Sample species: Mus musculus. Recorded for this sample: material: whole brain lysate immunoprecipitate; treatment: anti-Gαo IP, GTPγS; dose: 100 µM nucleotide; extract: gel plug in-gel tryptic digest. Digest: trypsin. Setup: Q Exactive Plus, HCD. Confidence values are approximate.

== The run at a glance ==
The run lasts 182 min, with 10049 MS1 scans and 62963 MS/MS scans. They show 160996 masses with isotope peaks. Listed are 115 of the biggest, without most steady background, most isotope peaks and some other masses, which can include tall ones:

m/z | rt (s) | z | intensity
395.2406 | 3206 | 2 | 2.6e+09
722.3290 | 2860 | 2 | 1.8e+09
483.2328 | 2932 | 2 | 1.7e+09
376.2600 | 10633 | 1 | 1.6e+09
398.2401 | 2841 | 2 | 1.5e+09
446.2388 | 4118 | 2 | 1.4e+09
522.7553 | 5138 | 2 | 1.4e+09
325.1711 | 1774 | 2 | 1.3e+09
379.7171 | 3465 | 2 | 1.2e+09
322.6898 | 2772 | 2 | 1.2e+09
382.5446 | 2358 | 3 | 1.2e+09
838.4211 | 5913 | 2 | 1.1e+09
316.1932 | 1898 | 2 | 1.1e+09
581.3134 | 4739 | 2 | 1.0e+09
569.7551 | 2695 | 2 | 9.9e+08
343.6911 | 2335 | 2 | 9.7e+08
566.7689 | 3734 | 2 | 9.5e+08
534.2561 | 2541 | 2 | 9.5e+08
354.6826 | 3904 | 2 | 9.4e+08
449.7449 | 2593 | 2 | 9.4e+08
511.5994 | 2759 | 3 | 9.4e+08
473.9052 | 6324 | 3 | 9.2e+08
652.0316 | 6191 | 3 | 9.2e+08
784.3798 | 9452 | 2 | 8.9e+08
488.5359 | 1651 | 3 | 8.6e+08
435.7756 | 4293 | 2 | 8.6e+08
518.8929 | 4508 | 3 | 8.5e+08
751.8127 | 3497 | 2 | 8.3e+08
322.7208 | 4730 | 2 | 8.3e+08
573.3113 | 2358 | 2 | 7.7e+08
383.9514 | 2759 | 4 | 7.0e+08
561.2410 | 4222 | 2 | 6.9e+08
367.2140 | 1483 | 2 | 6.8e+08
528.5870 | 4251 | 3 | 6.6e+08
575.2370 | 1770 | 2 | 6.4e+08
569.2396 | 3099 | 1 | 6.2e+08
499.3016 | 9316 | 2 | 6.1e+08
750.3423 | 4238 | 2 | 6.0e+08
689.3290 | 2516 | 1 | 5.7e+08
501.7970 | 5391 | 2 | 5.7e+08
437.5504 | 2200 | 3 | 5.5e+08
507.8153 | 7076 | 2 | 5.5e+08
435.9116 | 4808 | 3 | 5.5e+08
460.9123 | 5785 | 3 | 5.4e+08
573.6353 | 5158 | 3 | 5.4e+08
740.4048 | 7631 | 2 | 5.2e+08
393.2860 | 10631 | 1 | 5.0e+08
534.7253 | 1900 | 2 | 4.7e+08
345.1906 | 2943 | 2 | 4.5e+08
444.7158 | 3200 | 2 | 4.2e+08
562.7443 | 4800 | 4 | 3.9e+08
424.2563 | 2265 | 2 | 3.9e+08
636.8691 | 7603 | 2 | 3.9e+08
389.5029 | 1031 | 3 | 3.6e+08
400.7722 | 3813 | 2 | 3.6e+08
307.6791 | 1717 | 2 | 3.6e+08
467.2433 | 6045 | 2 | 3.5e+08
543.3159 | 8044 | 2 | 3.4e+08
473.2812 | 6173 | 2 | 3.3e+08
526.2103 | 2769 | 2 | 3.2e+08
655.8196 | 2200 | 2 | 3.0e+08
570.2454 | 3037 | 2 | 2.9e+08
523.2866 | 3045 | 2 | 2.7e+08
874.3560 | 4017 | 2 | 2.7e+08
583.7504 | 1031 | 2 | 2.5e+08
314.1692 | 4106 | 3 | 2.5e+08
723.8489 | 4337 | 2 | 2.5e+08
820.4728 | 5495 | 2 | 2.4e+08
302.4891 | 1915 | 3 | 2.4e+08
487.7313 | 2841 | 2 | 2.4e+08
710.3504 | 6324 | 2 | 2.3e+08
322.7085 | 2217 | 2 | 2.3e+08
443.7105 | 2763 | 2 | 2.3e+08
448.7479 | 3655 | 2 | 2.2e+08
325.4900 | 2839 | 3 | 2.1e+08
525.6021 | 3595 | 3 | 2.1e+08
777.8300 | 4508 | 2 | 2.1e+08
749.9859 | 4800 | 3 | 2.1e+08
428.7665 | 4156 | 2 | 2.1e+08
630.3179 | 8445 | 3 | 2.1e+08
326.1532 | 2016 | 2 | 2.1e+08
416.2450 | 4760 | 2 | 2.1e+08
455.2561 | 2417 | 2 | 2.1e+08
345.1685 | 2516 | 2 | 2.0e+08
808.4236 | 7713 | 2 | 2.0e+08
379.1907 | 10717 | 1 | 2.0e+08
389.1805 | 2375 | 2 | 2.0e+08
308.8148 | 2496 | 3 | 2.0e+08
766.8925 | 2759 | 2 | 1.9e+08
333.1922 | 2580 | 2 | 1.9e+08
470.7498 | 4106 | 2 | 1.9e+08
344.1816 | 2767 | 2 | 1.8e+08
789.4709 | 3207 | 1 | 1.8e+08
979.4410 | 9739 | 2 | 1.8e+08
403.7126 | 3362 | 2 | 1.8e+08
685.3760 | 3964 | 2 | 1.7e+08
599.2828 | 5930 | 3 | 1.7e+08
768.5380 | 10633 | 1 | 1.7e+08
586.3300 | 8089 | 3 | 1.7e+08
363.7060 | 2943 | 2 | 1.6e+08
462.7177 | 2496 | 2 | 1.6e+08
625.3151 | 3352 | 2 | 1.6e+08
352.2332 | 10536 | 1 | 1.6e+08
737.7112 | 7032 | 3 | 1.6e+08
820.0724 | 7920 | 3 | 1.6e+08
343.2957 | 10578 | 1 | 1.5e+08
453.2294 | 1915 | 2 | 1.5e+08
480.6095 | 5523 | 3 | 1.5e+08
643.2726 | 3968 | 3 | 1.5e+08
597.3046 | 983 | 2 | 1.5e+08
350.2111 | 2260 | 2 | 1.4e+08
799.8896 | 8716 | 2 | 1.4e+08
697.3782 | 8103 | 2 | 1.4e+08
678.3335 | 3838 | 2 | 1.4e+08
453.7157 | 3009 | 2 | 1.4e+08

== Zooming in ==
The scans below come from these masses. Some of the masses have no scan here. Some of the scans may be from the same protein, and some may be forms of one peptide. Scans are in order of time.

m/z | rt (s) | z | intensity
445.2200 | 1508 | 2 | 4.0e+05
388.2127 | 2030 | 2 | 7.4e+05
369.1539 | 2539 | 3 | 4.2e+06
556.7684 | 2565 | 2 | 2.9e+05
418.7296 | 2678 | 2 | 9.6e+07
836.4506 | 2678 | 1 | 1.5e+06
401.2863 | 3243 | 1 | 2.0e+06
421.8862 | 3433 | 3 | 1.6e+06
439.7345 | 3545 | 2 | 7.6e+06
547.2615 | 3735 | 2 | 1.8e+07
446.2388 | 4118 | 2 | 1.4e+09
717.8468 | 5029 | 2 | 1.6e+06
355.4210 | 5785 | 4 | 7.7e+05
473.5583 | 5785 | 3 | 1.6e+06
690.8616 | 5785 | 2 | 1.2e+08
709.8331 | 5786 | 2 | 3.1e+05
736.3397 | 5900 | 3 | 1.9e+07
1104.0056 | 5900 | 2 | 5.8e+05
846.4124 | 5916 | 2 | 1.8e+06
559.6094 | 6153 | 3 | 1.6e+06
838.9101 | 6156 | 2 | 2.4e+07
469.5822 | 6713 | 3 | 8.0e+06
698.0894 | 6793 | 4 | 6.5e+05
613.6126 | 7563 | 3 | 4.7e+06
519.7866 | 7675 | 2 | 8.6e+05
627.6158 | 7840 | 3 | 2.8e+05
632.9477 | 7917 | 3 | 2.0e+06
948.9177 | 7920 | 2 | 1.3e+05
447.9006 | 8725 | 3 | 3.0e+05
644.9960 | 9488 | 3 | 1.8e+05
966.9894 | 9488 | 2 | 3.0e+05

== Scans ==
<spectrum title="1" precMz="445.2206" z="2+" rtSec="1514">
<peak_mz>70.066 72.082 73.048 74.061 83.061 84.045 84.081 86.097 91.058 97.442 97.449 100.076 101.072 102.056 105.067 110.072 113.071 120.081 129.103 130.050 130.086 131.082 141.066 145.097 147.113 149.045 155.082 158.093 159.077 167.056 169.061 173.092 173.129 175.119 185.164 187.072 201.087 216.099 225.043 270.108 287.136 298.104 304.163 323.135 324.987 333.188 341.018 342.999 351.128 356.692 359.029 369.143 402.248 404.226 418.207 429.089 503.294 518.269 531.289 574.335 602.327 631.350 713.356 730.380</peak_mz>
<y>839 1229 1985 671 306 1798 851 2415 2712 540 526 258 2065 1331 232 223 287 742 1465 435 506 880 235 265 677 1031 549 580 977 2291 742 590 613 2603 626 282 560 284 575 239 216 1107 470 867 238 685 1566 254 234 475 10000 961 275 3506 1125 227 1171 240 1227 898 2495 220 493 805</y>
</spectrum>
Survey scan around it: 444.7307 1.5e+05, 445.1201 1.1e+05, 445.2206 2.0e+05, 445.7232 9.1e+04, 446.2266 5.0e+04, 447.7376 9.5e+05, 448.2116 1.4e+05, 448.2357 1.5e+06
Peak annotations: {"72.08": "imm. V", "84.05": "imm. E-18", "102.06": "a1", "158.09": "y1-17", "159.08": "a2", "169.06": "b2-18", "175.12": "y1", "187.07": "b2", "298.10": "b3-18", "333.19": "y3", "369.14": "b4-18", "404.23": "y4", "503.29": "y5", "574.34": "y6"}
Candidates:
  EGEAVASAR, very strong, 99%

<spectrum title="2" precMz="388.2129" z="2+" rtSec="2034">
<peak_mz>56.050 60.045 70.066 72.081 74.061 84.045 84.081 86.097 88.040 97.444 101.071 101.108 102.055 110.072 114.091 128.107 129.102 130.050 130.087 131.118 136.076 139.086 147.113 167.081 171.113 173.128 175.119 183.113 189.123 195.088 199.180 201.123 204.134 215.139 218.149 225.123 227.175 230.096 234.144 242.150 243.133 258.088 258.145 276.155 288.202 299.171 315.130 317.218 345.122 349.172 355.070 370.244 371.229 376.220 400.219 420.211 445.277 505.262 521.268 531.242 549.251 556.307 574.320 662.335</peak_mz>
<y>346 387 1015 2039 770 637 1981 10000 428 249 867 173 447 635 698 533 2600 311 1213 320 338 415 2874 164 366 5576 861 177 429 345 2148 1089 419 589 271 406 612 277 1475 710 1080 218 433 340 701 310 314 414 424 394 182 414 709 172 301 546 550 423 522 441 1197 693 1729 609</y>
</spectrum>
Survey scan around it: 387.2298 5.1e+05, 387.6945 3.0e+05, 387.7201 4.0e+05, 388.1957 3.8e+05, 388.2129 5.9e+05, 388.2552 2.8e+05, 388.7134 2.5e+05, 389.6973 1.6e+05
Peak annotations: {"60.05": "imm. S", "84.05": "imm. E-18", "84.08": "imm. K-17", "86.10": "imm. L/I", "88.04": "imm. D", "101.11": "imm. K", "102.06": "imm. E", "129.10": "y1-18", "130.09": "y1-17", "147.11": "y1", "199.18": "a2", "227.18": "b2", "234.14": "y2", "349.17": "y3", "420.21": "y4", "531.24": "y5-18", "549.25": "y5", "662.34": "y6"}
Candidates:
  LLEADSK, very strong, 99%

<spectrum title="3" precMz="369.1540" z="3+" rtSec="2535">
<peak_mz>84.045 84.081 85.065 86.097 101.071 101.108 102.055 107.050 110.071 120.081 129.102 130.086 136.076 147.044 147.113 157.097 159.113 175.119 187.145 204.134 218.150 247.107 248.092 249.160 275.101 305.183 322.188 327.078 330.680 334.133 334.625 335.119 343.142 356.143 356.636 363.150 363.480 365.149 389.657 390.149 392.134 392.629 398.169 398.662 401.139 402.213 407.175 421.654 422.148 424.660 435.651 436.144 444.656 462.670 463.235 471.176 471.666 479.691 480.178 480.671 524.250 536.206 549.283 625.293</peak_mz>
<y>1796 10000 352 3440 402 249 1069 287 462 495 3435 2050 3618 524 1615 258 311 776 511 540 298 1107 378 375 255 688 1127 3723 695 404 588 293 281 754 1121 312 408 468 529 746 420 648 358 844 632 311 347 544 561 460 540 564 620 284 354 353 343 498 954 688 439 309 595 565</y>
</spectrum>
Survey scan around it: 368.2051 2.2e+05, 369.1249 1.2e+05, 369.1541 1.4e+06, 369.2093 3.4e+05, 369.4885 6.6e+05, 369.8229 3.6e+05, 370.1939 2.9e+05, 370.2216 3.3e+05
Peak annotations: {"84.05": "imm. E-18", "84.08": "imm. K-17", "86.10": "imm. L/I", "101.07": "imm. Q", "101.11": "imm. K", "102.06": "a1", "129.10": "y1-18", "130.09": "y1-17", "136.08": "imm. Y", "147.11": "y1", "218.15": "y2", "275.10": "b2-18", "305.18": "y3", "343.14": "y6(2+)", "363.15": "prec-18(3+)", "363.48": "prec-17(3+)", "398.17": "y7-18(2+)", "398.66": "y7-17(2+)", "407.18": "y7(2+)"}
Candidates:
  EYQLNDSAK + a calcium ion in place of two protons (+37.947 Da) (site open), moderate, 70%

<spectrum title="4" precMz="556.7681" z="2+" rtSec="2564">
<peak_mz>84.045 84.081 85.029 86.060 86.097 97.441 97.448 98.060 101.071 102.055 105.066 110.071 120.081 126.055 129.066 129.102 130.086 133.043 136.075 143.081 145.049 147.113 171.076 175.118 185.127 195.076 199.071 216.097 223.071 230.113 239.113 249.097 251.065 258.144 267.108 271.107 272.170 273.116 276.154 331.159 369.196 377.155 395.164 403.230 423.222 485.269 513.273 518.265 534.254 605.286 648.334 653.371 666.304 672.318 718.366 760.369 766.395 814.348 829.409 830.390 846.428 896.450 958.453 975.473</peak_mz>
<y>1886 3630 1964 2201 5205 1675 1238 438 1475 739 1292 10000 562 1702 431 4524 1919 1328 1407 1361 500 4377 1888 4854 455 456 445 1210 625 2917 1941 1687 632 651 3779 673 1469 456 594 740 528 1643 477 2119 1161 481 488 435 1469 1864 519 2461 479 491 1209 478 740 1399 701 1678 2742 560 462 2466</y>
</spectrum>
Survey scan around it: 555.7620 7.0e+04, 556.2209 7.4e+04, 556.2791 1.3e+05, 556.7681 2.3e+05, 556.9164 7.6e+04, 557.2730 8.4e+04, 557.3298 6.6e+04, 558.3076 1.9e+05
Peak annotations: {"84.05": "imm. E-18", "86.10": "imm. L/I", "101.07": "imm. Q", "102.06": "imm. E", "110.07": "imm. H", "175.12": "y1", "239.11": "a2", "249.10": "b2-18", "267.11": "b2", "273.12": "y2-17", "377.16": "b3-18", "395.16": "b3", "403.23": "y3", "605.29": "y5", "718.37": "y6", "829.41": "y7-17", "846.43": "y7", "958.45": "y8-17", "975.47": "y8"}
Candidates:
  HEQISDLDR, very strong, 99%

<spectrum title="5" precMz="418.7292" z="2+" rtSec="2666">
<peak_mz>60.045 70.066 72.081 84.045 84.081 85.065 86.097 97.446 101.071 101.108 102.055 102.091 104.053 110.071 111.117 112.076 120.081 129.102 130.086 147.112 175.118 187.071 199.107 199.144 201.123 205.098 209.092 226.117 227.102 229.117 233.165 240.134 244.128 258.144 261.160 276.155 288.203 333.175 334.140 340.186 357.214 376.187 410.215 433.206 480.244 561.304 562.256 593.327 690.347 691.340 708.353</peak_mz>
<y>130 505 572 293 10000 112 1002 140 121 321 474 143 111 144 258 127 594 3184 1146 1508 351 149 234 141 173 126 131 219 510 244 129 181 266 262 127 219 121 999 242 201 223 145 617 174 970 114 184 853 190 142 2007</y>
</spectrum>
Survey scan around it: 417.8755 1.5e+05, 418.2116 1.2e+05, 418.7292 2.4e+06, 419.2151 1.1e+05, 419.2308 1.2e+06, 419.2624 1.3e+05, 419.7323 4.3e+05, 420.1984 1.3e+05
Peak annotations: {"84.05": "imm. E-18", "84.08": "imm. K-17", "86.10": "imm. L/I", "101.11": "a1", "102.06": "imm. E", "120.08": "imm. F", "129.10": "y1-18", "130.09": "y1-17", "147.11": "y1", "226.12": "b2-18", "227.10": "b2-17", "244.13": "b2", "258.14": "y2-18", "276.16": "y2", "333.18": "y3", "334.14": "int(FGE)", "340.19": "b3-17", "357.21": "b3", "376.19": "int(DLF)", "410.22": "prec-17(2+)", "433.21": "int(DLFG)", "480.24": "y4", "561.30": "b5", "593.33": "y5", "690.35": "b6", "708.35": "y6"}
Candidates:
  KDLFGEK, very strong, 99%

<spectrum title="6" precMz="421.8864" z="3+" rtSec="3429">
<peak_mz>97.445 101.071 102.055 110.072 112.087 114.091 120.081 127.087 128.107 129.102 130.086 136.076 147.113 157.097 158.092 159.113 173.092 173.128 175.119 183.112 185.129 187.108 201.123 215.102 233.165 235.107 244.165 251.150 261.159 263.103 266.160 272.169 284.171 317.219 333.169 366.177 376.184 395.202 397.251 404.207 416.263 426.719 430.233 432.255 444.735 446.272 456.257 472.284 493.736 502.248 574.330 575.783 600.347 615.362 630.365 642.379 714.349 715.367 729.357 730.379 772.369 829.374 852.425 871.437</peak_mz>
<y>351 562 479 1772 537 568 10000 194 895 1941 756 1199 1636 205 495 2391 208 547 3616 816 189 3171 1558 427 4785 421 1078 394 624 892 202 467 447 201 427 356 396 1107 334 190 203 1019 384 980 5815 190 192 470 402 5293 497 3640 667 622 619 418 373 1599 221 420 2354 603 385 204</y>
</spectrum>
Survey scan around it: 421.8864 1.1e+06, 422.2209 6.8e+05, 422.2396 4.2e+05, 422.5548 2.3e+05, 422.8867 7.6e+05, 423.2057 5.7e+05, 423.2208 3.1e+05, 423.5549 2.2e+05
Peak annotations: {"101.07": "imm. Q", "102.06": "imm. E", "112.09": "imm. R-17", "120.08": "imm. F", "129.10": "int(VG-28)", "157.10": "int(VG)", "158.09": "y1-17", "175.12": "y1", "187.11": "int(DV-28)", "215.10": "int(DV)", "233.17": "a2", "235.11": "int(FD-28)", "261.16": "b2", "263.10": "int(FD)", "376.18": "b3", "395.20": "y7(2+)", "444.74": "y8(2+)", "493.74": "y9-17(2+)", "502.25": "y9(2+)", "575.78": "y10(2+)", "772.37": "y7-17", "871.44": "y8-17"}
Candidates:
  LFDVGGQRSER, very strong, 99%

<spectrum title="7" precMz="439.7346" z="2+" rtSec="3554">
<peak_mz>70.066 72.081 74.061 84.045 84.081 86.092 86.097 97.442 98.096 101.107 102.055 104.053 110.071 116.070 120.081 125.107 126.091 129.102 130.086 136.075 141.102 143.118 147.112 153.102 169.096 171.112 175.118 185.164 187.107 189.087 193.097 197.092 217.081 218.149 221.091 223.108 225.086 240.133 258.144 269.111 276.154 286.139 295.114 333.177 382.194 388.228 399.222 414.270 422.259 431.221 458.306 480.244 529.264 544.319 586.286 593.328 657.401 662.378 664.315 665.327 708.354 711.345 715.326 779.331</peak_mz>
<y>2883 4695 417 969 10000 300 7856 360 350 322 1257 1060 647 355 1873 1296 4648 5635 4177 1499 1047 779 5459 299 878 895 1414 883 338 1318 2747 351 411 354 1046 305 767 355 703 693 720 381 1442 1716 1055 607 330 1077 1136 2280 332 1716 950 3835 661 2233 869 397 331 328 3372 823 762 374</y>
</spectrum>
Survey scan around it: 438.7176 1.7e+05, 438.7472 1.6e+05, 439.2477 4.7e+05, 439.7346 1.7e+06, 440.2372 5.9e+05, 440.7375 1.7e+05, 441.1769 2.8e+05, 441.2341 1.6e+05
Compared with scan 5, this peptide measures about 42.01 Da heavier. The peaks in common include scan 5's y1, y2, y3, y4, y5 and y6. Shifted by that mass: that scan's b2 to 286.14, b3 to 399.22.
Peak annotations: {"84.05": "imm. E-18", "84.08": "imm. K-17", "86.10": "imm. L/I", "101.11": "imm. K", "102.06": "imm. E", "120.08": "imm. F", "129.10": "y1-18", "130.09": "y1-17", "143.12": "a1", "147.11": "y1", "171.11": "b1", "258.14": "a2", "269.11": "b2-17", "276.15": "y2", "286.14": "b2", "333.18": "y3", "382.19": "b3-17", "399.22": "b3", "431.22": "prec-17(2+)", "480.24": "y4", "529.26": "b4-17", "586.29": "b5-17", "593.33": "y5", "708.35": "y6", "715.33": "b6-17"}
Candidates:
  [Acetyl]-KDLFGEK, strong, 90%

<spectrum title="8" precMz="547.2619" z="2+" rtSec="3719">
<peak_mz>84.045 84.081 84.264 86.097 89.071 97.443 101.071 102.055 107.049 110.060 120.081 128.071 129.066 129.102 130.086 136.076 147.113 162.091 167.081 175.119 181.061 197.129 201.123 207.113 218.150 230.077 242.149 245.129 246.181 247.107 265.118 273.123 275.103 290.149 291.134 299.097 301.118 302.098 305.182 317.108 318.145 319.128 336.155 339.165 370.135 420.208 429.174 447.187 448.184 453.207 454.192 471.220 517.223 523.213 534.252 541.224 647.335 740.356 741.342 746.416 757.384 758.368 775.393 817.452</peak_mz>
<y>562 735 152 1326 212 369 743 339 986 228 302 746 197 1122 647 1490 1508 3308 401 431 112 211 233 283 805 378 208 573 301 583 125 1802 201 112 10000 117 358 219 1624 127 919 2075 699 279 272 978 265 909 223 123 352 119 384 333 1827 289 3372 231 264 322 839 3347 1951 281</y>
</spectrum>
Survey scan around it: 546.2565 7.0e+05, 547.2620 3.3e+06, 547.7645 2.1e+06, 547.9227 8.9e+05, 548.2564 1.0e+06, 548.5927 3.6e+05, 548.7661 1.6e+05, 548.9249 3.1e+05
Peak annotations: {"84.05": "imm. E-18", "84.08": "imm. K-17", "86.10": "imm. L/I", "101.07": "imm. Q", "102.06": "imm. E", "128.07": "a1", "129.10": "y1-18", "130.09": "y1-17", "136.08": "imm. Y", "147.11": "y1", "201.12": "y2-17", "218.15": "y2", "230.08": "int(ND)", "242.15": "int(QL)", "291.13": "a2", "299.10": "int(NDS-18)", "301.12": "b2-18", "305.18": "y3", "317.11": "int(NDS)", "319.13": "b2", "420.21": "y4", "429.17": "b3-18", "447.19": "b3", "471.22": "int(QLND)", "517.22": "y5-17", "534.25": "y5", "647.34": "y6", "757.38": "y7-18", "758.37": "y7-17", "775.39": "y7"}
Candidates:
  [Delta:H(2)C(2)]-EYQLNDSAK, strong, 85%

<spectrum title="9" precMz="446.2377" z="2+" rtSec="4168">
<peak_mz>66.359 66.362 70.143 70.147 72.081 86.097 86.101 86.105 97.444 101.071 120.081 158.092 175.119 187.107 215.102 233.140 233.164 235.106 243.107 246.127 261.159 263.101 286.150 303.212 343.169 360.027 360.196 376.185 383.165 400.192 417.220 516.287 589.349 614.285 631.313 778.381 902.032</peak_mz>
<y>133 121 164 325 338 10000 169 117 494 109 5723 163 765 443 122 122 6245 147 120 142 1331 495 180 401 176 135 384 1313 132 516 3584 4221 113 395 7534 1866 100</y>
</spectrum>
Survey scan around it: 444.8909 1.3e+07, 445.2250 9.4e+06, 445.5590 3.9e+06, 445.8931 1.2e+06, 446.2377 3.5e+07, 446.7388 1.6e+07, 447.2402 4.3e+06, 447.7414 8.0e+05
Compared with scan 6, this peptide measures about 372.18 Da lighter. Shared peaks include scan 6's b2, b3 and y1.
Peak annotations: {"72.08": "imm. V", "86.10": "imm. L/I", "101.07": "imm. Q", "120.08": "imm. F", "158.09": "y1-17", "175.12": "y1", "187.11": "int(DV-28)", "215.10": "int(DV)", "233.16": "a2", "235.11": "int(FD-28)", "243.11": "int(GGQ)", "261.16": "b2", "263.10": "int(FD)", "286.15": "y2-17", "343.17": "y3-17", "360.20": "y3", "376.19": "b3", "400.19": "y4-17", "417.22": "y4", "516.29": "y5", "614.29": "y6-17", "631.31": "y6", "778.38": "y7"}
Candidates:
  LFDVGGQR, very strong, 99%

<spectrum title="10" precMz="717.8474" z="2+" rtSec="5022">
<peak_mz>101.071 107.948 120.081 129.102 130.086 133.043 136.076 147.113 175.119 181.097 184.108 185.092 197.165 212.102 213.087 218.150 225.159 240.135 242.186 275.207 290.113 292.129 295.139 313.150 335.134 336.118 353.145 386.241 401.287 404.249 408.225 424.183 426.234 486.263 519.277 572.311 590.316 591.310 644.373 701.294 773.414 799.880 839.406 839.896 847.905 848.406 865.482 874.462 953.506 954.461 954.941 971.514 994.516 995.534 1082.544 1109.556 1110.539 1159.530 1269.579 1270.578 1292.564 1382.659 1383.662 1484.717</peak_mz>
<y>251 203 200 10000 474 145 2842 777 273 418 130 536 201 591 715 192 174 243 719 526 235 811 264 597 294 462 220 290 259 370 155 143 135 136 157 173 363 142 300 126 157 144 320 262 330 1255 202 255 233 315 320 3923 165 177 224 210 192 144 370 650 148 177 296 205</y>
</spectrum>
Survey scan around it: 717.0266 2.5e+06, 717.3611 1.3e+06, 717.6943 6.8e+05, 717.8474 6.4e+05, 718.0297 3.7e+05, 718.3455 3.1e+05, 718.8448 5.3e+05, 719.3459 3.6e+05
Peak annotations: {"101.07": "imm. Q", "136.08": "imm. Y", "175.12": "y1", "336.12": "b3", "401.29": "y3", "486.26": "y8(2+)", "644.37": "y5", "773.41": "y6", "874.46": "y7", "953.51": "y8-18", "971.51": "y8", "1082.54": "y9-17"}
Candidates:
  GDYQPTEQDILR, very strong, 99%

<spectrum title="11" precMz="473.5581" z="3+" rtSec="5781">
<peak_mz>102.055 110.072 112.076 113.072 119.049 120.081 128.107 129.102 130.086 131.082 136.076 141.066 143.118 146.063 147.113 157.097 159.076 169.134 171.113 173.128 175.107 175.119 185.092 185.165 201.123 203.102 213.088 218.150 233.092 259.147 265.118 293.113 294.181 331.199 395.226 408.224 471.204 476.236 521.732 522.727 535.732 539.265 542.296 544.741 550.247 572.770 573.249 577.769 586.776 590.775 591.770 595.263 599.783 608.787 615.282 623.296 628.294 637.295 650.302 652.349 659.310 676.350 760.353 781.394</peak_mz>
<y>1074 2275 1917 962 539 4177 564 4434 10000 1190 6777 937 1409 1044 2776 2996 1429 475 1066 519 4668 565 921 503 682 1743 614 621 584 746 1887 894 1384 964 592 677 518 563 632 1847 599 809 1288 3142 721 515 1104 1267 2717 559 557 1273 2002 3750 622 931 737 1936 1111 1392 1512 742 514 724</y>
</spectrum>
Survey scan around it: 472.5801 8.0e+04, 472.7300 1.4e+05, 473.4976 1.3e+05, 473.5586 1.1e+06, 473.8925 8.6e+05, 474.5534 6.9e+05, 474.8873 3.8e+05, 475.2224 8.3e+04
Peak annotations: {"110.07": "imm. H", "120.08": "imm. F", "129.10": "y1-18", "130.09": "y1-17", "147.11": "y1", "175.11": "a2", "185.09": "b2-18", "203.10": "b2", "294.18": "y2", "395.23": "y3", "542.30": "y4", "599.78": "y10-18(2+)", "608.79": "y10(2+)", "650.30": "y11-18(2+)", "659.31": "y11(2+)"}
Candidates:
  TTGIVETHFTFK + a calcium ion in place of two protons (+37.947 Da) (site open), strong, 90%

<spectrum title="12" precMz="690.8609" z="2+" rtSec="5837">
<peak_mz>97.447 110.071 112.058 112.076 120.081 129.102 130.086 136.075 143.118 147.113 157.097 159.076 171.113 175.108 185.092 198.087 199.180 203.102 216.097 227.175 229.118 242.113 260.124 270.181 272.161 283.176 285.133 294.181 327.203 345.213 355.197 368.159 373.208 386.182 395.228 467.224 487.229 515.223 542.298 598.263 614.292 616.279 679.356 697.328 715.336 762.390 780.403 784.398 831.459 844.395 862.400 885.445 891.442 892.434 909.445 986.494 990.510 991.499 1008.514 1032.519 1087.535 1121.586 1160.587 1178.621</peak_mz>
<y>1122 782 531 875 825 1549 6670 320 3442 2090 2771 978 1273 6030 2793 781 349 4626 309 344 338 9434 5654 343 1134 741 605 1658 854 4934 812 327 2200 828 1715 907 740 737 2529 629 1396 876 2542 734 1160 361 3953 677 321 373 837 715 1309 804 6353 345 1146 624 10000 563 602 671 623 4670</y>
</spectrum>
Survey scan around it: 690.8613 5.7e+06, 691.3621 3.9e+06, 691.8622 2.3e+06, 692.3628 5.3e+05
Compared with scan 11, this peptide measures about 37.95 Da lighter. The peaks in common include that scan's b2, y1, y2, y3 and y4.
Peak annotations: {"110.07": "imm. H", "120.08": "imm. F", "129.10": "y1-18", "130.09": "y1-17", "143.12": "int(GI-28)", "147.11": "y1", "159.08": "int(TG)", "171.11": "int(GI)", "175.11": "a2", "185.09": "b2-18", "203.10": "b2", "229.12": "int(VE)", "242.11": "b3-18", "260.12": "b3", "270.18": "int(GIV)", "272.16": "int(TGI)", "285.13": "int(HF)", "294.18": "y2", "345.21": "a4", "355.20": "b4-18", "368.16": "int(ETH)", "373.21": "b4", "386.18": "int(THF)", "395.23": "y3", "467.22": "int(VETH)", "487.23": "int(THFT)", "515.22": "int(ETHF)", "542.30": "y4", "679.36": "y5", "762.39": "y6-18", "780.40": "y6", "891.44": "y7-18", "909.45": "y7", "986.49": "b9", "990.51": "y8-18", "1008.51": "y8", "1087.54": "b10", "1178.62": "y10"}
Candidates:
  TTGIVETHFTFK, very strong, 99%

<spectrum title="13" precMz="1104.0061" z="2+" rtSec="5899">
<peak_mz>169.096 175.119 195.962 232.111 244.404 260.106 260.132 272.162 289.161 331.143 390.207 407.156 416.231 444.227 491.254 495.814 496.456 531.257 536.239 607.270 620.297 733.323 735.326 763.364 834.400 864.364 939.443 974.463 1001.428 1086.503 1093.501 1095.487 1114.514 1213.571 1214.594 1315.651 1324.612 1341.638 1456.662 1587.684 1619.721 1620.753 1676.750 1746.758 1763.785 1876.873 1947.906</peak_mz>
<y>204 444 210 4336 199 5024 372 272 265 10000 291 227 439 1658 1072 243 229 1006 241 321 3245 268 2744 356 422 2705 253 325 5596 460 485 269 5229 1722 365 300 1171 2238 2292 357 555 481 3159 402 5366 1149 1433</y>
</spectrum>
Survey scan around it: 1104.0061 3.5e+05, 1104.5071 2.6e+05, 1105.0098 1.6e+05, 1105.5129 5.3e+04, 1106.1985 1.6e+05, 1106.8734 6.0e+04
Peak annotations: {"175.12": "y1", "232.11": "a2", "260.11": "b2", "272.16": "int(ALS)", "289.16": "y2", "331.14": "b3", "390.21": "y3", "407.16": "int(YDQ)", "416.23": "a4", "444.23": "b4", "491.25": "y4", "531.26": "b5", "620.30": "y5", "733.32": "b7-18", "735.33": "y6", "864.36": "y7", "974.46": "y17(2+)", "1001.43": "y8", "1093.50": "b10", "1095.49": "prec-17(2+)", "1114.51": "y9", "1213.57": "y10", "1324.61": "y11-17", "1341.64": "y11", "1456.66": "y12", "1587.68": "b14", "1619.72": "y13", "1676.75": "y14", "1746.76": "y15-17", "1763.79": "y15", "1876.87": "y16", "1947.91": "y17"}
Candidates:
  C[Carbamidomethyl]VALSGYDQVLHEDETTNR, very strong, 99%

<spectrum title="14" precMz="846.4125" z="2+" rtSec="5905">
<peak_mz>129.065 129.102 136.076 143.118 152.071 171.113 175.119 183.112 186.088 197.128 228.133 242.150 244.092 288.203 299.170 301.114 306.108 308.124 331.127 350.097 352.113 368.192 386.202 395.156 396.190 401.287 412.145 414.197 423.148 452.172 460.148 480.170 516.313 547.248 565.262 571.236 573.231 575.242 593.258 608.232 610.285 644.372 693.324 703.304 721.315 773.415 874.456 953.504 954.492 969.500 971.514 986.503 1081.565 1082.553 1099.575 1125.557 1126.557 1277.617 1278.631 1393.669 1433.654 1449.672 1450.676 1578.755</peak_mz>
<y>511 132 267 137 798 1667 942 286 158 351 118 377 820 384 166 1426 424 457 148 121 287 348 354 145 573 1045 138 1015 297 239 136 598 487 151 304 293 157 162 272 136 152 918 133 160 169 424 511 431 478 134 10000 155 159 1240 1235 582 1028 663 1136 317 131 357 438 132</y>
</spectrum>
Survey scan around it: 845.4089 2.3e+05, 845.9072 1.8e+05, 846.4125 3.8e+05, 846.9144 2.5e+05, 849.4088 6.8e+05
Peak annotations: no assignments
Candidates: unknown

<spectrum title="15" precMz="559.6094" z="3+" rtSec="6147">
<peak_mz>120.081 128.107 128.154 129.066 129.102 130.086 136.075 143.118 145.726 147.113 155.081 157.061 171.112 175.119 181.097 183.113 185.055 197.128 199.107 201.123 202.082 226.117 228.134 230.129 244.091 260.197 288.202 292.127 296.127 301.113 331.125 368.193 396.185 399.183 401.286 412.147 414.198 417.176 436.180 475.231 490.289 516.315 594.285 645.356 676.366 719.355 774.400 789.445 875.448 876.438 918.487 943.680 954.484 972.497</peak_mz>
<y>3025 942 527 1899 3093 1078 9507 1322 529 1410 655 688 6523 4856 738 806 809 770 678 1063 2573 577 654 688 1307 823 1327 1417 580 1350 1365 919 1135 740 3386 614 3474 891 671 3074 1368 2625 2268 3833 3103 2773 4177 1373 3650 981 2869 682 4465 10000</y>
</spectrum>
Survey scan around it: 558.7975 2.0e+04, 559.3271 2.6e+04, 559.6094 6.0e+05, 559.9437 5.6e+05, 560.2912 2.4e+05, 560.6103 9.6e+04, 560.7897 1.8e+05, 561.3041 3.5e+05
Peak annotations: {"129.07": "int(GA)", "136.08": "imm. Y", "143.12": "a2", "171.11": "b2", "175.12": "y1", "181.10": "int(PT-18)", "199.11": "int(PT)", "226.12": "int(QP)", "244.09": "int(AGD)", "288.20": "y2", "292.13": "int(YQ)", "301.11": "int(GAGD)", "396.19": "b5-18", "401.29": "y3", "414.20": "b5", "516.32": "y4", "645.36": "y5", "774.40": "y6", "875.45": "y7", "954.48": "y8-18", "972.50": "y8"}
Candidates:
  IGAGDYQPTEQ[Deamidated]DILR, very strong, 99%

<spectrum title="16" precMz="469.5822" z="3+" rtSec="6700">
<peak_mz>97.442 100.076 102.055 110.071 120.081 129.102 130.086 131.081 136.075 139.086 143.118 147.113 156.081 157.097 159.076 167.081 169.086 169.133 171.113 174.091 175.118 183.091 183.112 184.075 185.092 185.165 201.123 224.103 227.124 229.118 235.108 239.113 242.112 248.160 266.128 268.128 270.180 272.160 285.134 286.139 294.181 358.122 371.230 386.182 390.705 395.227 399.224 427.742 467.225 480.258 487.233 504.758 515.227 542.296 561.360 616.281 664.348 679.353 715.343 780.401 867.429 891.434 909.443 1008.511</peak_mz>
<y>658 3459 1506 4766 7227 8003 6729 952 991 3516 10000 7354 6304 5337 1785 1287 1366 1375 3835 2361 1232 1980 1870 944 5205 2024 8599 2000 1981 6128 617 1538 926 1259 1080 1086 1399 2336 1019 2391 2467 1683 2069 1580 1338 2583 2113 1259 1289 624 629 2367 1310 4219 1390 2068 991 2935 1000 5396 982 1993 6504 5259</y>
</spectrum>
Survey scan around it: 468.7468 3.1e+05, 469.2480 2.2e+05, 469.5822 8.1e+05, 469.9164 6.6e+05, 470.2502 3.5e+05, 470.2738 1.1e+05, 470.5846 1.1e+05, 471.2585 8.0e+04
Relative to scan 12, the neutral mass is about 26.02 Da heavier. The peaks in common include scan 12's y1, y2, y3, y4, y5, y6, y7 and y8. Moved by the same mass: scan 12's b2 to 229.12, b3 to 286.14, b4 to 399.22.
Peak annotations: {"100.08": "a1", "102.06": "imm. E", "110.07": "imm. H", "120.08": "imm. F", "129.10": "y1-18", "130.09": "y1-17", "131.08": "int(TG-28)", "143.12": "int(GI-28)", "147.11": "y1", "159.08": "int(TG)", "171.11": "int(GI)", "201.12": "a2", "229.12": "b2", "239.11": "int(TH)", "268.13": "b3-18", "270.18": "int(GIV)", "272.16": "int(TGI)", "285.13": "int(HF)", "286.14": "b3", "294.18": "y2", "371.23": "a4", "386.18": "int(THF)", "390.71": "y6(2+)", "395.23": "y3", "399.22": "b4", "467.23": "int(VETH)", "504.76": "y8(2+)", "515.23": "int(ETHF)", "542.30": "y4", "679.35": "y5", "780.40": "y6", "891.43": "y7-18", "909.44": "y7", "1008.51": "y8"}
Candidates:
  [Delta:H(2)C(2)]-TTGIVETHFTFK, moderate, 80%

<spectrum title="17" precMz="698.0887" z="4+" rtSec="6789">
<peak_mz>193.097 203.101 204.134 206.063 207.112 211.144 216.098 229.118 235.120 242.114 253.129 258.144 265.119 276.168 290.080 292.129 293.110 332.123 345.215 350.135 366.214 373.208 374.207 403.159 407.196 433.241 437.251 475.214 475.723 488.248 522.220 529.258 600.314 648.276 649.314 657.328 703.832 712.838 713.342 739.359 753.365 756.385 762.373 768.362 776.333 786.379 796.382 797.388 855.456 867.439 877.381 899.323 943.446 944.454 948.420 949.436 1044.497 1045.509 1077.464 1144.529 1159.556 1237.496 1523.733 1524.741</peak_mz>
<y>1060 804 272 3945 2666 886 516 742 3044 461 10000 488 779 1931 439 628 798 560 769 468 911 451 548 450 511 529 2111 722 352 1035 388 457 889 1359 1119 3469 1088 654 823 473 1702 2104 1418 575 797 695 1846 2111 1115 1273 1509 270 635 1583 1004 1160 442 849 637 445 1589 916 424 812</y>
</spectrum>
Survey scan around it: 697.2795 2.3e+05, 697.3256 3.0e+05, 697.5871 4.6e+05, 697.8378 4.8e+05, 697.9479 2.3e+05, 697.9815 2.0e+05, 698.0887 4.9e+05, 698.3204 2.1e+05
Peak annotations: no assignments
Candidates: no confident match

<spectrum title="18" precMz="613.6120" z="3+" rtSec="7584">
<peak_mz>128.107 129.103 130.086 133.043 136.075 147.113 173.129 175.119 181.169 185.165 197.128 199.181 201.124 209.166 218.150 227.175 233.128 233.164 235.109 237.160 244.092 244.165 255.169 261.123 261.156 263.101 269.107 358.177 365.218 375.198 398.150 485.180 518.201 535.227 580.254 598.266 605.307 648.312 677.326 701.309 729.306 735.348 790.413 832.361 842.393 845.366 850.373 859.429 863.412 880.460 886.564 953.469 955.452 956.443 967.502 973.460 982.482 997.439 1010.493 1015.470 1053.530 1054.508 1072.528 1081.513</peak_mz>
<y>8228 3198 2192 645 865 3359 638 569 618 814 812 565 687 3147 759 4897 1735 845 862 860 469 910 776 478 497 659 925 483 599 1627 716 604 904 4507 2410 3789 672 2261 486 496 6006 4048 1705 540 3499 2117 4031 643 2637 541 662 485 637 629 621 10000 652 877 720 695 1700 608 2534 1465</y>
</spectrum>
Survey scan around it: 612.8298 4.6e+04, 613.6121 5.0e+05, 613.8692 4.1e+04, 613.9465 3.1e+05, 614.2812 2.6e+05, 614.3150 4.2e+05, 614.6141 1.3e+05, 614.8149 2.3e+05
Peak annotations: {"129.10": "y1-18", "130.09": "y1-17", "133.04": "imm. C(cam)", "147.11": "y1", "261.16": "y2", "269.11": "b2", "358.18": "y3-17", "375.20": "y3", "398.15": "b3", "485.18": "b4", "518.20": "y4-17", "535.23": "y4", "580.25": "b5-18", "598.27": "b5", "648.31": "y5", "701.31": "a6", "729.31": "b6", "735.35": "y6", "832.36": "y7-18", "842.39": "b7", "850.37": "y7", "997.44": "y8"}
Candidates:
  MHESLMLFDSIC[Carbamidomethyl]NNK, very strong, 99%

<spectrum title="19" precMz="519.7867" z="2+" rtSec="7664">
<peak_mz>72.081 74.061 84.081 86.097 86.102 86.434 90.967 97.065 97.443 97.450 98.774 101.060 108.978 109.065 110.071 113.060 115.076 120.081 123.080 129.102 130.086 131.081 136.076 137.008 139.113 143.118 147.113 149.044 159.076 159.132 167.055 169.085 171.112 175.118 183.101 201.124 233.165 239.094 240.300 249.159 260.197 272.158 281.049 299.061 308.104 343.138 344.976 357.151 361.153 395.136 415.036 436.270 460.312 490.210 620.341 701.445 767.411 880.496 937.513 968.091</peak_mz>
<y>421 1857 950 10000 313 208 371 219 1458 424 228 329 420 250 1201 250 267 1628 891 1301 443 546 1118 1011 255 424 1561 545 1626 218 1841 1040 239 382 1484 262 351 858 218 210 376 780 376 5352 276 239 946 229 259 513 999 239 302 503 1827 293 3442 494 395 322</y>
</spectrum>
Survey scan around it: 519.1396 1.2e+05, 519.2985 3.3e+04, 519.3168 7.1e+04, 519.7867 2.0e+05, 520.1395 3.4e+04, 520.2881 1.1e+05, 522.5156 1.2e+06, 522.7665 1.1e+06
Peak annotations: {"74.06": "a1", "84.08": "imm. K-17", "86.10": "imm. L/I", "120.08": "imm. F", "129.10": "y1-18", "130.09": "y1-17", "131.08": "a2", "143.12": "int(GL-28)", "147.11": "y1", "159.08": "b2", "171.11": "int(GL)", "201.12": "int(SL)", "260.20": "y2", "272.16": "b3", "308.10": "int(FC[Carbamidomethyl])", "361.15": "int(C[Carbamidomethyl]SL)", "395.14": "int(FC[Carbamidomethyl]S)", "460.31": "y4", "620.34": "y5", "767.41": "y6", "880.50": "y7", "937.51": "y8"}
Candidates:
  TGLFC[Carbamidomethyl]SLIK, very strong, 99%

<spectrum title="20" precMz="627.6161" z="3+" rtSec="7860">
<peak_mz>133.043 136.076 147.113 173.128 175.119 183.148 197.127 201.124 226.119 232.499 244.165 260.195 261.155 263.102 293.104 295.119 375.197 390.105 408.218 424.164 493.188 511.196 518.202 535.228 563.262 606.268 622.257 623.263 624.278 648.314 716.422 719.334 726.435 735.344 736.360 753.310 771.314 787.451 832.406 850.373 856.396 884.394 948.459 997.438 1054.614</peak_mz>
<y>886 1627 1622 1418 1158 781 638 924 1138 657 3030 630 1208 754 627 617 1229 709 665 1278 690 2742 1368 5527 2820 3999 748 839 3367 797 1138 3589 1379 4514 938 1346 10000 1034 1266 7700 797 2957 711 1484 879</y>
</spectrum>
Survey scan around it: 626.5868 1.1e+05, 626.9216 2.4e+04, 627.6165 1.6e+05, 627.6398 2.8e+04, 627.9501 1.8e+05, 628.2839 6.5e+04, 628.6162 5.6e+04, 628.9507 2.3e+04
Against scan 18, the neutral mass is about 42.01 Da heavier. The peaks in common include scan 18's y1, y2, y3, y4, y5, y6, y7 and y8. Moved by the same mass: that scan's b6 to 771.31, b7 to 884.39.
Peak annotations: {"133.04": "imm. C(cam)", "147.11": "y1", "173.13": "int(SL-28)", "201.12": "int(SL)", "261.16": "y2", "263.10": "int(FD)", "295.12": "b2", "375.20": "y3", "424.16": "b3", "493.19": "b4-18", "511.20": "b4", "518.20": "y4-17", "535.23": "y4", "606.27": "b5-18", "624.28": "b5", "648.31": "y5", "735.34": "y6", "753.31": "b6-18", "771.31": "b6", "850.37": "y7", "884.39": "b7", "997.44": "y8"}
Candidates:
  [Delta:H(2)C(2)]-MHESLM[Oxidation]LFDSIC[Carbamidomethyl]NNK, strong, 90%

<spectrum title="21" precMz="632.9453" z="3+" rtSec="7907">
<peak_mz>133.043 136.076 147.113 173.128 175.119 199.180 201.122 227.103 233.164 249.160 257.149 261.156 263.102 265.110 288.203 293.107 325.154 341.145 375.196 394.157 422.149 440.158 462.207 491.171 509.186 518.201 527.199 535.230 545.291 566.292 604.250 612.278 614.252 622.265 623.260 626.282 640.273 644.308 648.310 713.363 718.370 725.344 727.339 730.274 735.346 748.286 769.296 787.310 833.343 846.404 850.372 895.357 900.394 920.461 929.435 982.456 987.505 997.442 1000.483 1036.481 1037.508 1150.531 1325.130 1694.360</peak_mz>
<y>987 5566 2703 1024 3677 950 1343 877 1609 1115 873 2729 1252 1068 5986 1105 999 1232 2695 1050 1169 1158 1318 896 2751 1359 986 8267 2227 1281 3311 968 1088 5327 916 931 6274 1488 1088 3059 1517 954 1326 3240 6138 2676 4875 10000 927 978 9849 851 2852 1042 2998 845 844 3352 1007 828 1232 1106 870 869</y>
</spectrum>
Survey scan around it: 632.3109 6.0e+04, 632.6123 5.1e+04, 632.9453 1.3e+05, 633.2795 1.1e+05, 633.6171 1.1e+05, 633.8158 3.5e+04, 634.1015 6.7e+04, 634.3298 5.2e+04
Compared with scan 20, the neutral mass is about 15.99 Da heavier. Shared peaks include that scan's y1, y2, y3, y4, y5, y6, y7 and y8. Shifted by that mass: that scan's b3 to 440.16, b5 to 640.27, b6 to 787.31, b7 to 900.39.
Peak annotations: {"133.04": "imm. C(cam)", "147.11": "y1", "173.13": "int(SL-28)", "201.12": "int(SL)", "261.16": "y2", "263.10": "int(FD)", "293.11": "b2-18", "375.20": "y3", "394.16": "b6(2+)", "422.15": "b3-18", "440.16": "b3", "509.19": "b4-18", "518.20": "y4-17", "527.20": "b4", "535.23": "y4", "612.28": "a5", "622.27": "b5-18", "640.27": "b5", "648.31": "y5", "735.35": "y6", "769.30": "b6-18", "787.31": "b6", "833.34": "y7-17", "850.37": "y7", "900.39": "b7", "997.44": "y8"}
Candidates:
  [Acetyl]-MHESLM[Oxidation]LFDSIC[Carbamidomethyl]NNK, strong, 90%

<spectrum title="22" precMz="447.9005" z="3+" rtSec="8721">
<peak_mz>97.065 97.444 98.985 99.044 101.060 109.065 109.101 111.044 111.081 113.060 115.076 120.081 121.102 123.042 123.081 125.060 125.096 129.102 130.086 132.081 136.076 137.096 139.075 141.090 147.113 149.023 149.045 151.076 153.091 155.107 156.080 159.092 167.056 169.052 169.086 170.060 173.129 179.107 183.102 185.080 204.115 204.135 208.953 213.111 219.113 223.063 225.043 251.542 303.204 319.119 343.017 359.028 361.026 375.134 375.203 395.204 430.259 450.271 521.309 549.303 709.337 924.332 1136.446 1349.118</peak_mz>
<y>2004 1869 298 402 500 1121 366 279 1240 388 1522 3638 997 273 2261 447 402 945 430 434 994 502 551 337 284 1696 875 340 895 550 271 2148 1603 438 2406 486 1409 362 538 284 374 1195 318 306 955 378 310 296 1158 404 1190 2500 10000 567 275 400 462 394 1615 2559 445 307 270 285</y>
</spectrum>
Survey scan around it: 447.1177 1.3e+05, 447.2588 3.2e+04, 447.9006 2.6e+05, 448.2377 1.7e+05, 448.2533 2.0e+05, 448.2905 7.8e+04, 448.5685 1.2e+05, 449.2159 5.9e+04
Peak annotations: no assignments
Candidates: no reliable match

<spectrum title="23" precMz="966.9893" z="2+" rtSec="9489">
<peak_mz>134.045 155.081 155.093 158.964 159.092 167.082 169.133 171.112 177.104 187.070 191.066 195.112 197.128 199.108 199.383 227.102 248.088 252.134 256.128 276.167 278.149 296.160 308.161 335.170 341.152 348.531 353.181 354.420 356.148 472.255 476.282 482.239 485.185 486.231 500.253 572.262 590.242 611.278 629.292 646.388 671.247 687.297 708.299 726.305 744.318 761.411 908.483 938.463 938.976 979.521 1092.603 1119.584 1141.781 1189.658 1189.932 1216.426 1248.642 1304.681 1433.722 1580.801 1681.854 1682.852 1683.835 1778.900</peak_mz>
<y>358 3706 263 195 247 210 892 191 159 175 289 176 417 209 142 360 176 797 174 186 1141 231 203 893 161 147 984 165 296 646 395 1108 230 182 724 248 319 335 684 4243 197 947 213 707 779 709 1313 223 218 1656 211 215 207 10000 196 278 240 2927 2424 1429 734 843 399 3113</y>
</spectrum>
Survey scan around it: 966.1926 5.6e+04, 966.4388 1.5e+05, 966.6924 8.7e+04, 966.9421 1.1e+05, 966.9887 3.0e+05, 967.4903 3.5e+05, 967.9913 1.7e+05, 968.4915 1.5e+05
Peak annotations: {"155.08": "b2", "171.11": "int(GL)", "195.11": "int(PP)", "199.11": "int(PT)", "252.13": "b3", "276.17": "y2", "278.15": "int(PPT-18)", "296.16": "int(PPT)", "335.17": "b4-18", "353.18": "b4", "472.26": "a5", "476.28": "y4", "482.24": "b5-18", "500.25": "b5", "590.24": "int(PTFED)", "611.28": "b6-18", "629.29": "b6", "646.39": "y6", "687.30": "int(PPTFED)", "726.31": "b7-18", "744.32": "b7", "761.41": "y7", "908.48": "y8", "979.52": "y9", "1092.60": "y10", "1189.66": "y11", "1304.68": "y12", "1433.72": "y13", "1580.80": "y14", "1681.85": "y15", "1682.85": "y15+i", "1778.90": "y16"}
Candidates:
  GPPTFEDPLAFDGLSLTR, very strong, 99%

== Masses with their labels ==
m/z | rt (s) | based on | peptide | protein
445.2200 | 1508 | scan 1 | EGEAVASAR | Evi5l
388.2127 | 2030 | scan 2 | LLEADSK | Evi5l
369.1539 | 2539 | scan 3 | EYQLNDSAK with a calcium ion in place of two protons (+37.947 Da); the site is not settled (uncertain) | Gnao1, if the peptide is right
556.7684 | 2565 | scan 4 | HEQISDLDR | Tpp2
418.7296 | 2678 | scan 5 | KDLFGEK | Gnao1
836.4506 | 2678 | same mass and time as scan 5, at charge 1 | KDLFGEK | Gnao1
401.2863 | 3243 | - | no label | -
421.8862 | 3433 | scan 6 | LFDVGGQRSER | Gnao1
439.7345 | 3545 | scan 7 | [Acetyl]-KDLFGEK | Gnao1
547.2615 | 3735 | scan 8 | [Delta:H(2)C(2)]-EYQLNDSAK | Gnao1
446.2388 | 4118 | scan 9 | LFDVGGQR | Gnao1
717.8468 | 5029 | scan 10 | GDYQPTEQDILR | Gnao1
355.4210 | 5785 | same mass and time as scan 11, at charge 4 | TTGIVETHFTFK, carrying a calcium ion in place of two protons (+37.947 Da) at an undetermined site | Gnao1 (or a close relative)
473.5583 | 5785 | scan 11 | TTGIVETHFTFK with a calcium ion in place of two protons (+37.947 Da) (unlocalised) | Gnao1 (or a close relative)
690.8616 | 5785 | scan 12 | TTGIVETHFTFK | Gnao1 (or a close relative)
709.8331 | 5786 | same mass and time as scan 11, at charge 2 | TTGIVETHFTFK with a calcium ion in place of two protons (+37.947 Da) (unlocalised) | Gnao1 (or a close relative)
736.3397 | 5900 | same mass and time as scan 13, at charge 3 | C[Carbamidomethyl]VALSGYDQVLHEDETTNR | Gnao1
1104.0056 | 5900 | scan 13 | C[Carbamidomethyl]VALSGYDQVLHEDETTNR | Gnao1
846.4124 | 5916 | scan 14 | no label | -
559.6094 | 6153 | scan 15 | IGAGDYQPTEQ[Deamidated]DILR | Gnao1
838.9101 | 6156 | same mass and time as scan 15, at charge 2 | IGAGDYQPTEQ[Deamidated]DILR | Gnao1
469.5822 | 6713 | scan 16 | [Delta:H(2)C(2)]-TTGIVETHFTFK (uncertain) | Gnao1 (or a close relative), if the peptide is right
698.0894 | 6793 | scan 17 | no label | -
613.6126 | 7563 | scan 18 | MHESLMLFDSIC[Carbamidomethyl]NNK | Gnao1
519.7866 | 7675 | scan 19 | TGLFC[Carbamidomethyl]SLIK | Dgkb
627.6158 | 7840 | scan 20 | [Delta:H(2)C(2)]-MHESLM[Oxidation]LFDSIC[Carbamidomethyl]NNK | Gnao1
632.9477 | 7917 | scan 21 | [Acetyl]-MHESLM[Oxidation]LFDSIC[Carbamidomethyl]NNK | Gnao1
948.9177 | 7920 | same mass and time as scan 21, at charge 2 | [Acetyl]-MHESLM[Oxidation]LFDSIC[Carbamidomethyl]NNK | Gnao1
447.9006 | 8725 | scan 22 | no label | -
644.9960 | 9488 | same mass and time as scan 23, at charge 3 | GPPTFEDPLAFDGLSLTR | Evi5l
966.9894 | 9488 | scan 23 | GPPTFEDPLAFDGLSLTR | Evi5l

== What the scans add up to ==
- Scans 1, 2 and 23: 3 peptides of Ecotropic viral integration site 5 like (Evi5l, H3BKQ3). These scans cover residues 47-53, 526-534 and 719-736 of its 808 residues.
- Scans 5, 6, 7, 8, 9, 10, 11, 12, 13, 15, 18, 20 and 21: 9 peptides of Guanine nucleotide-binding protein G(o) subunit alpha (Gnao1, P18872). These scans cover residues 146-154, 163-177, 182-193, 199-209, 225-258 and 272-278 of its 354 residues. 1 of the peptides could also come from a close relative. Scans 3 and 16 may belong here too.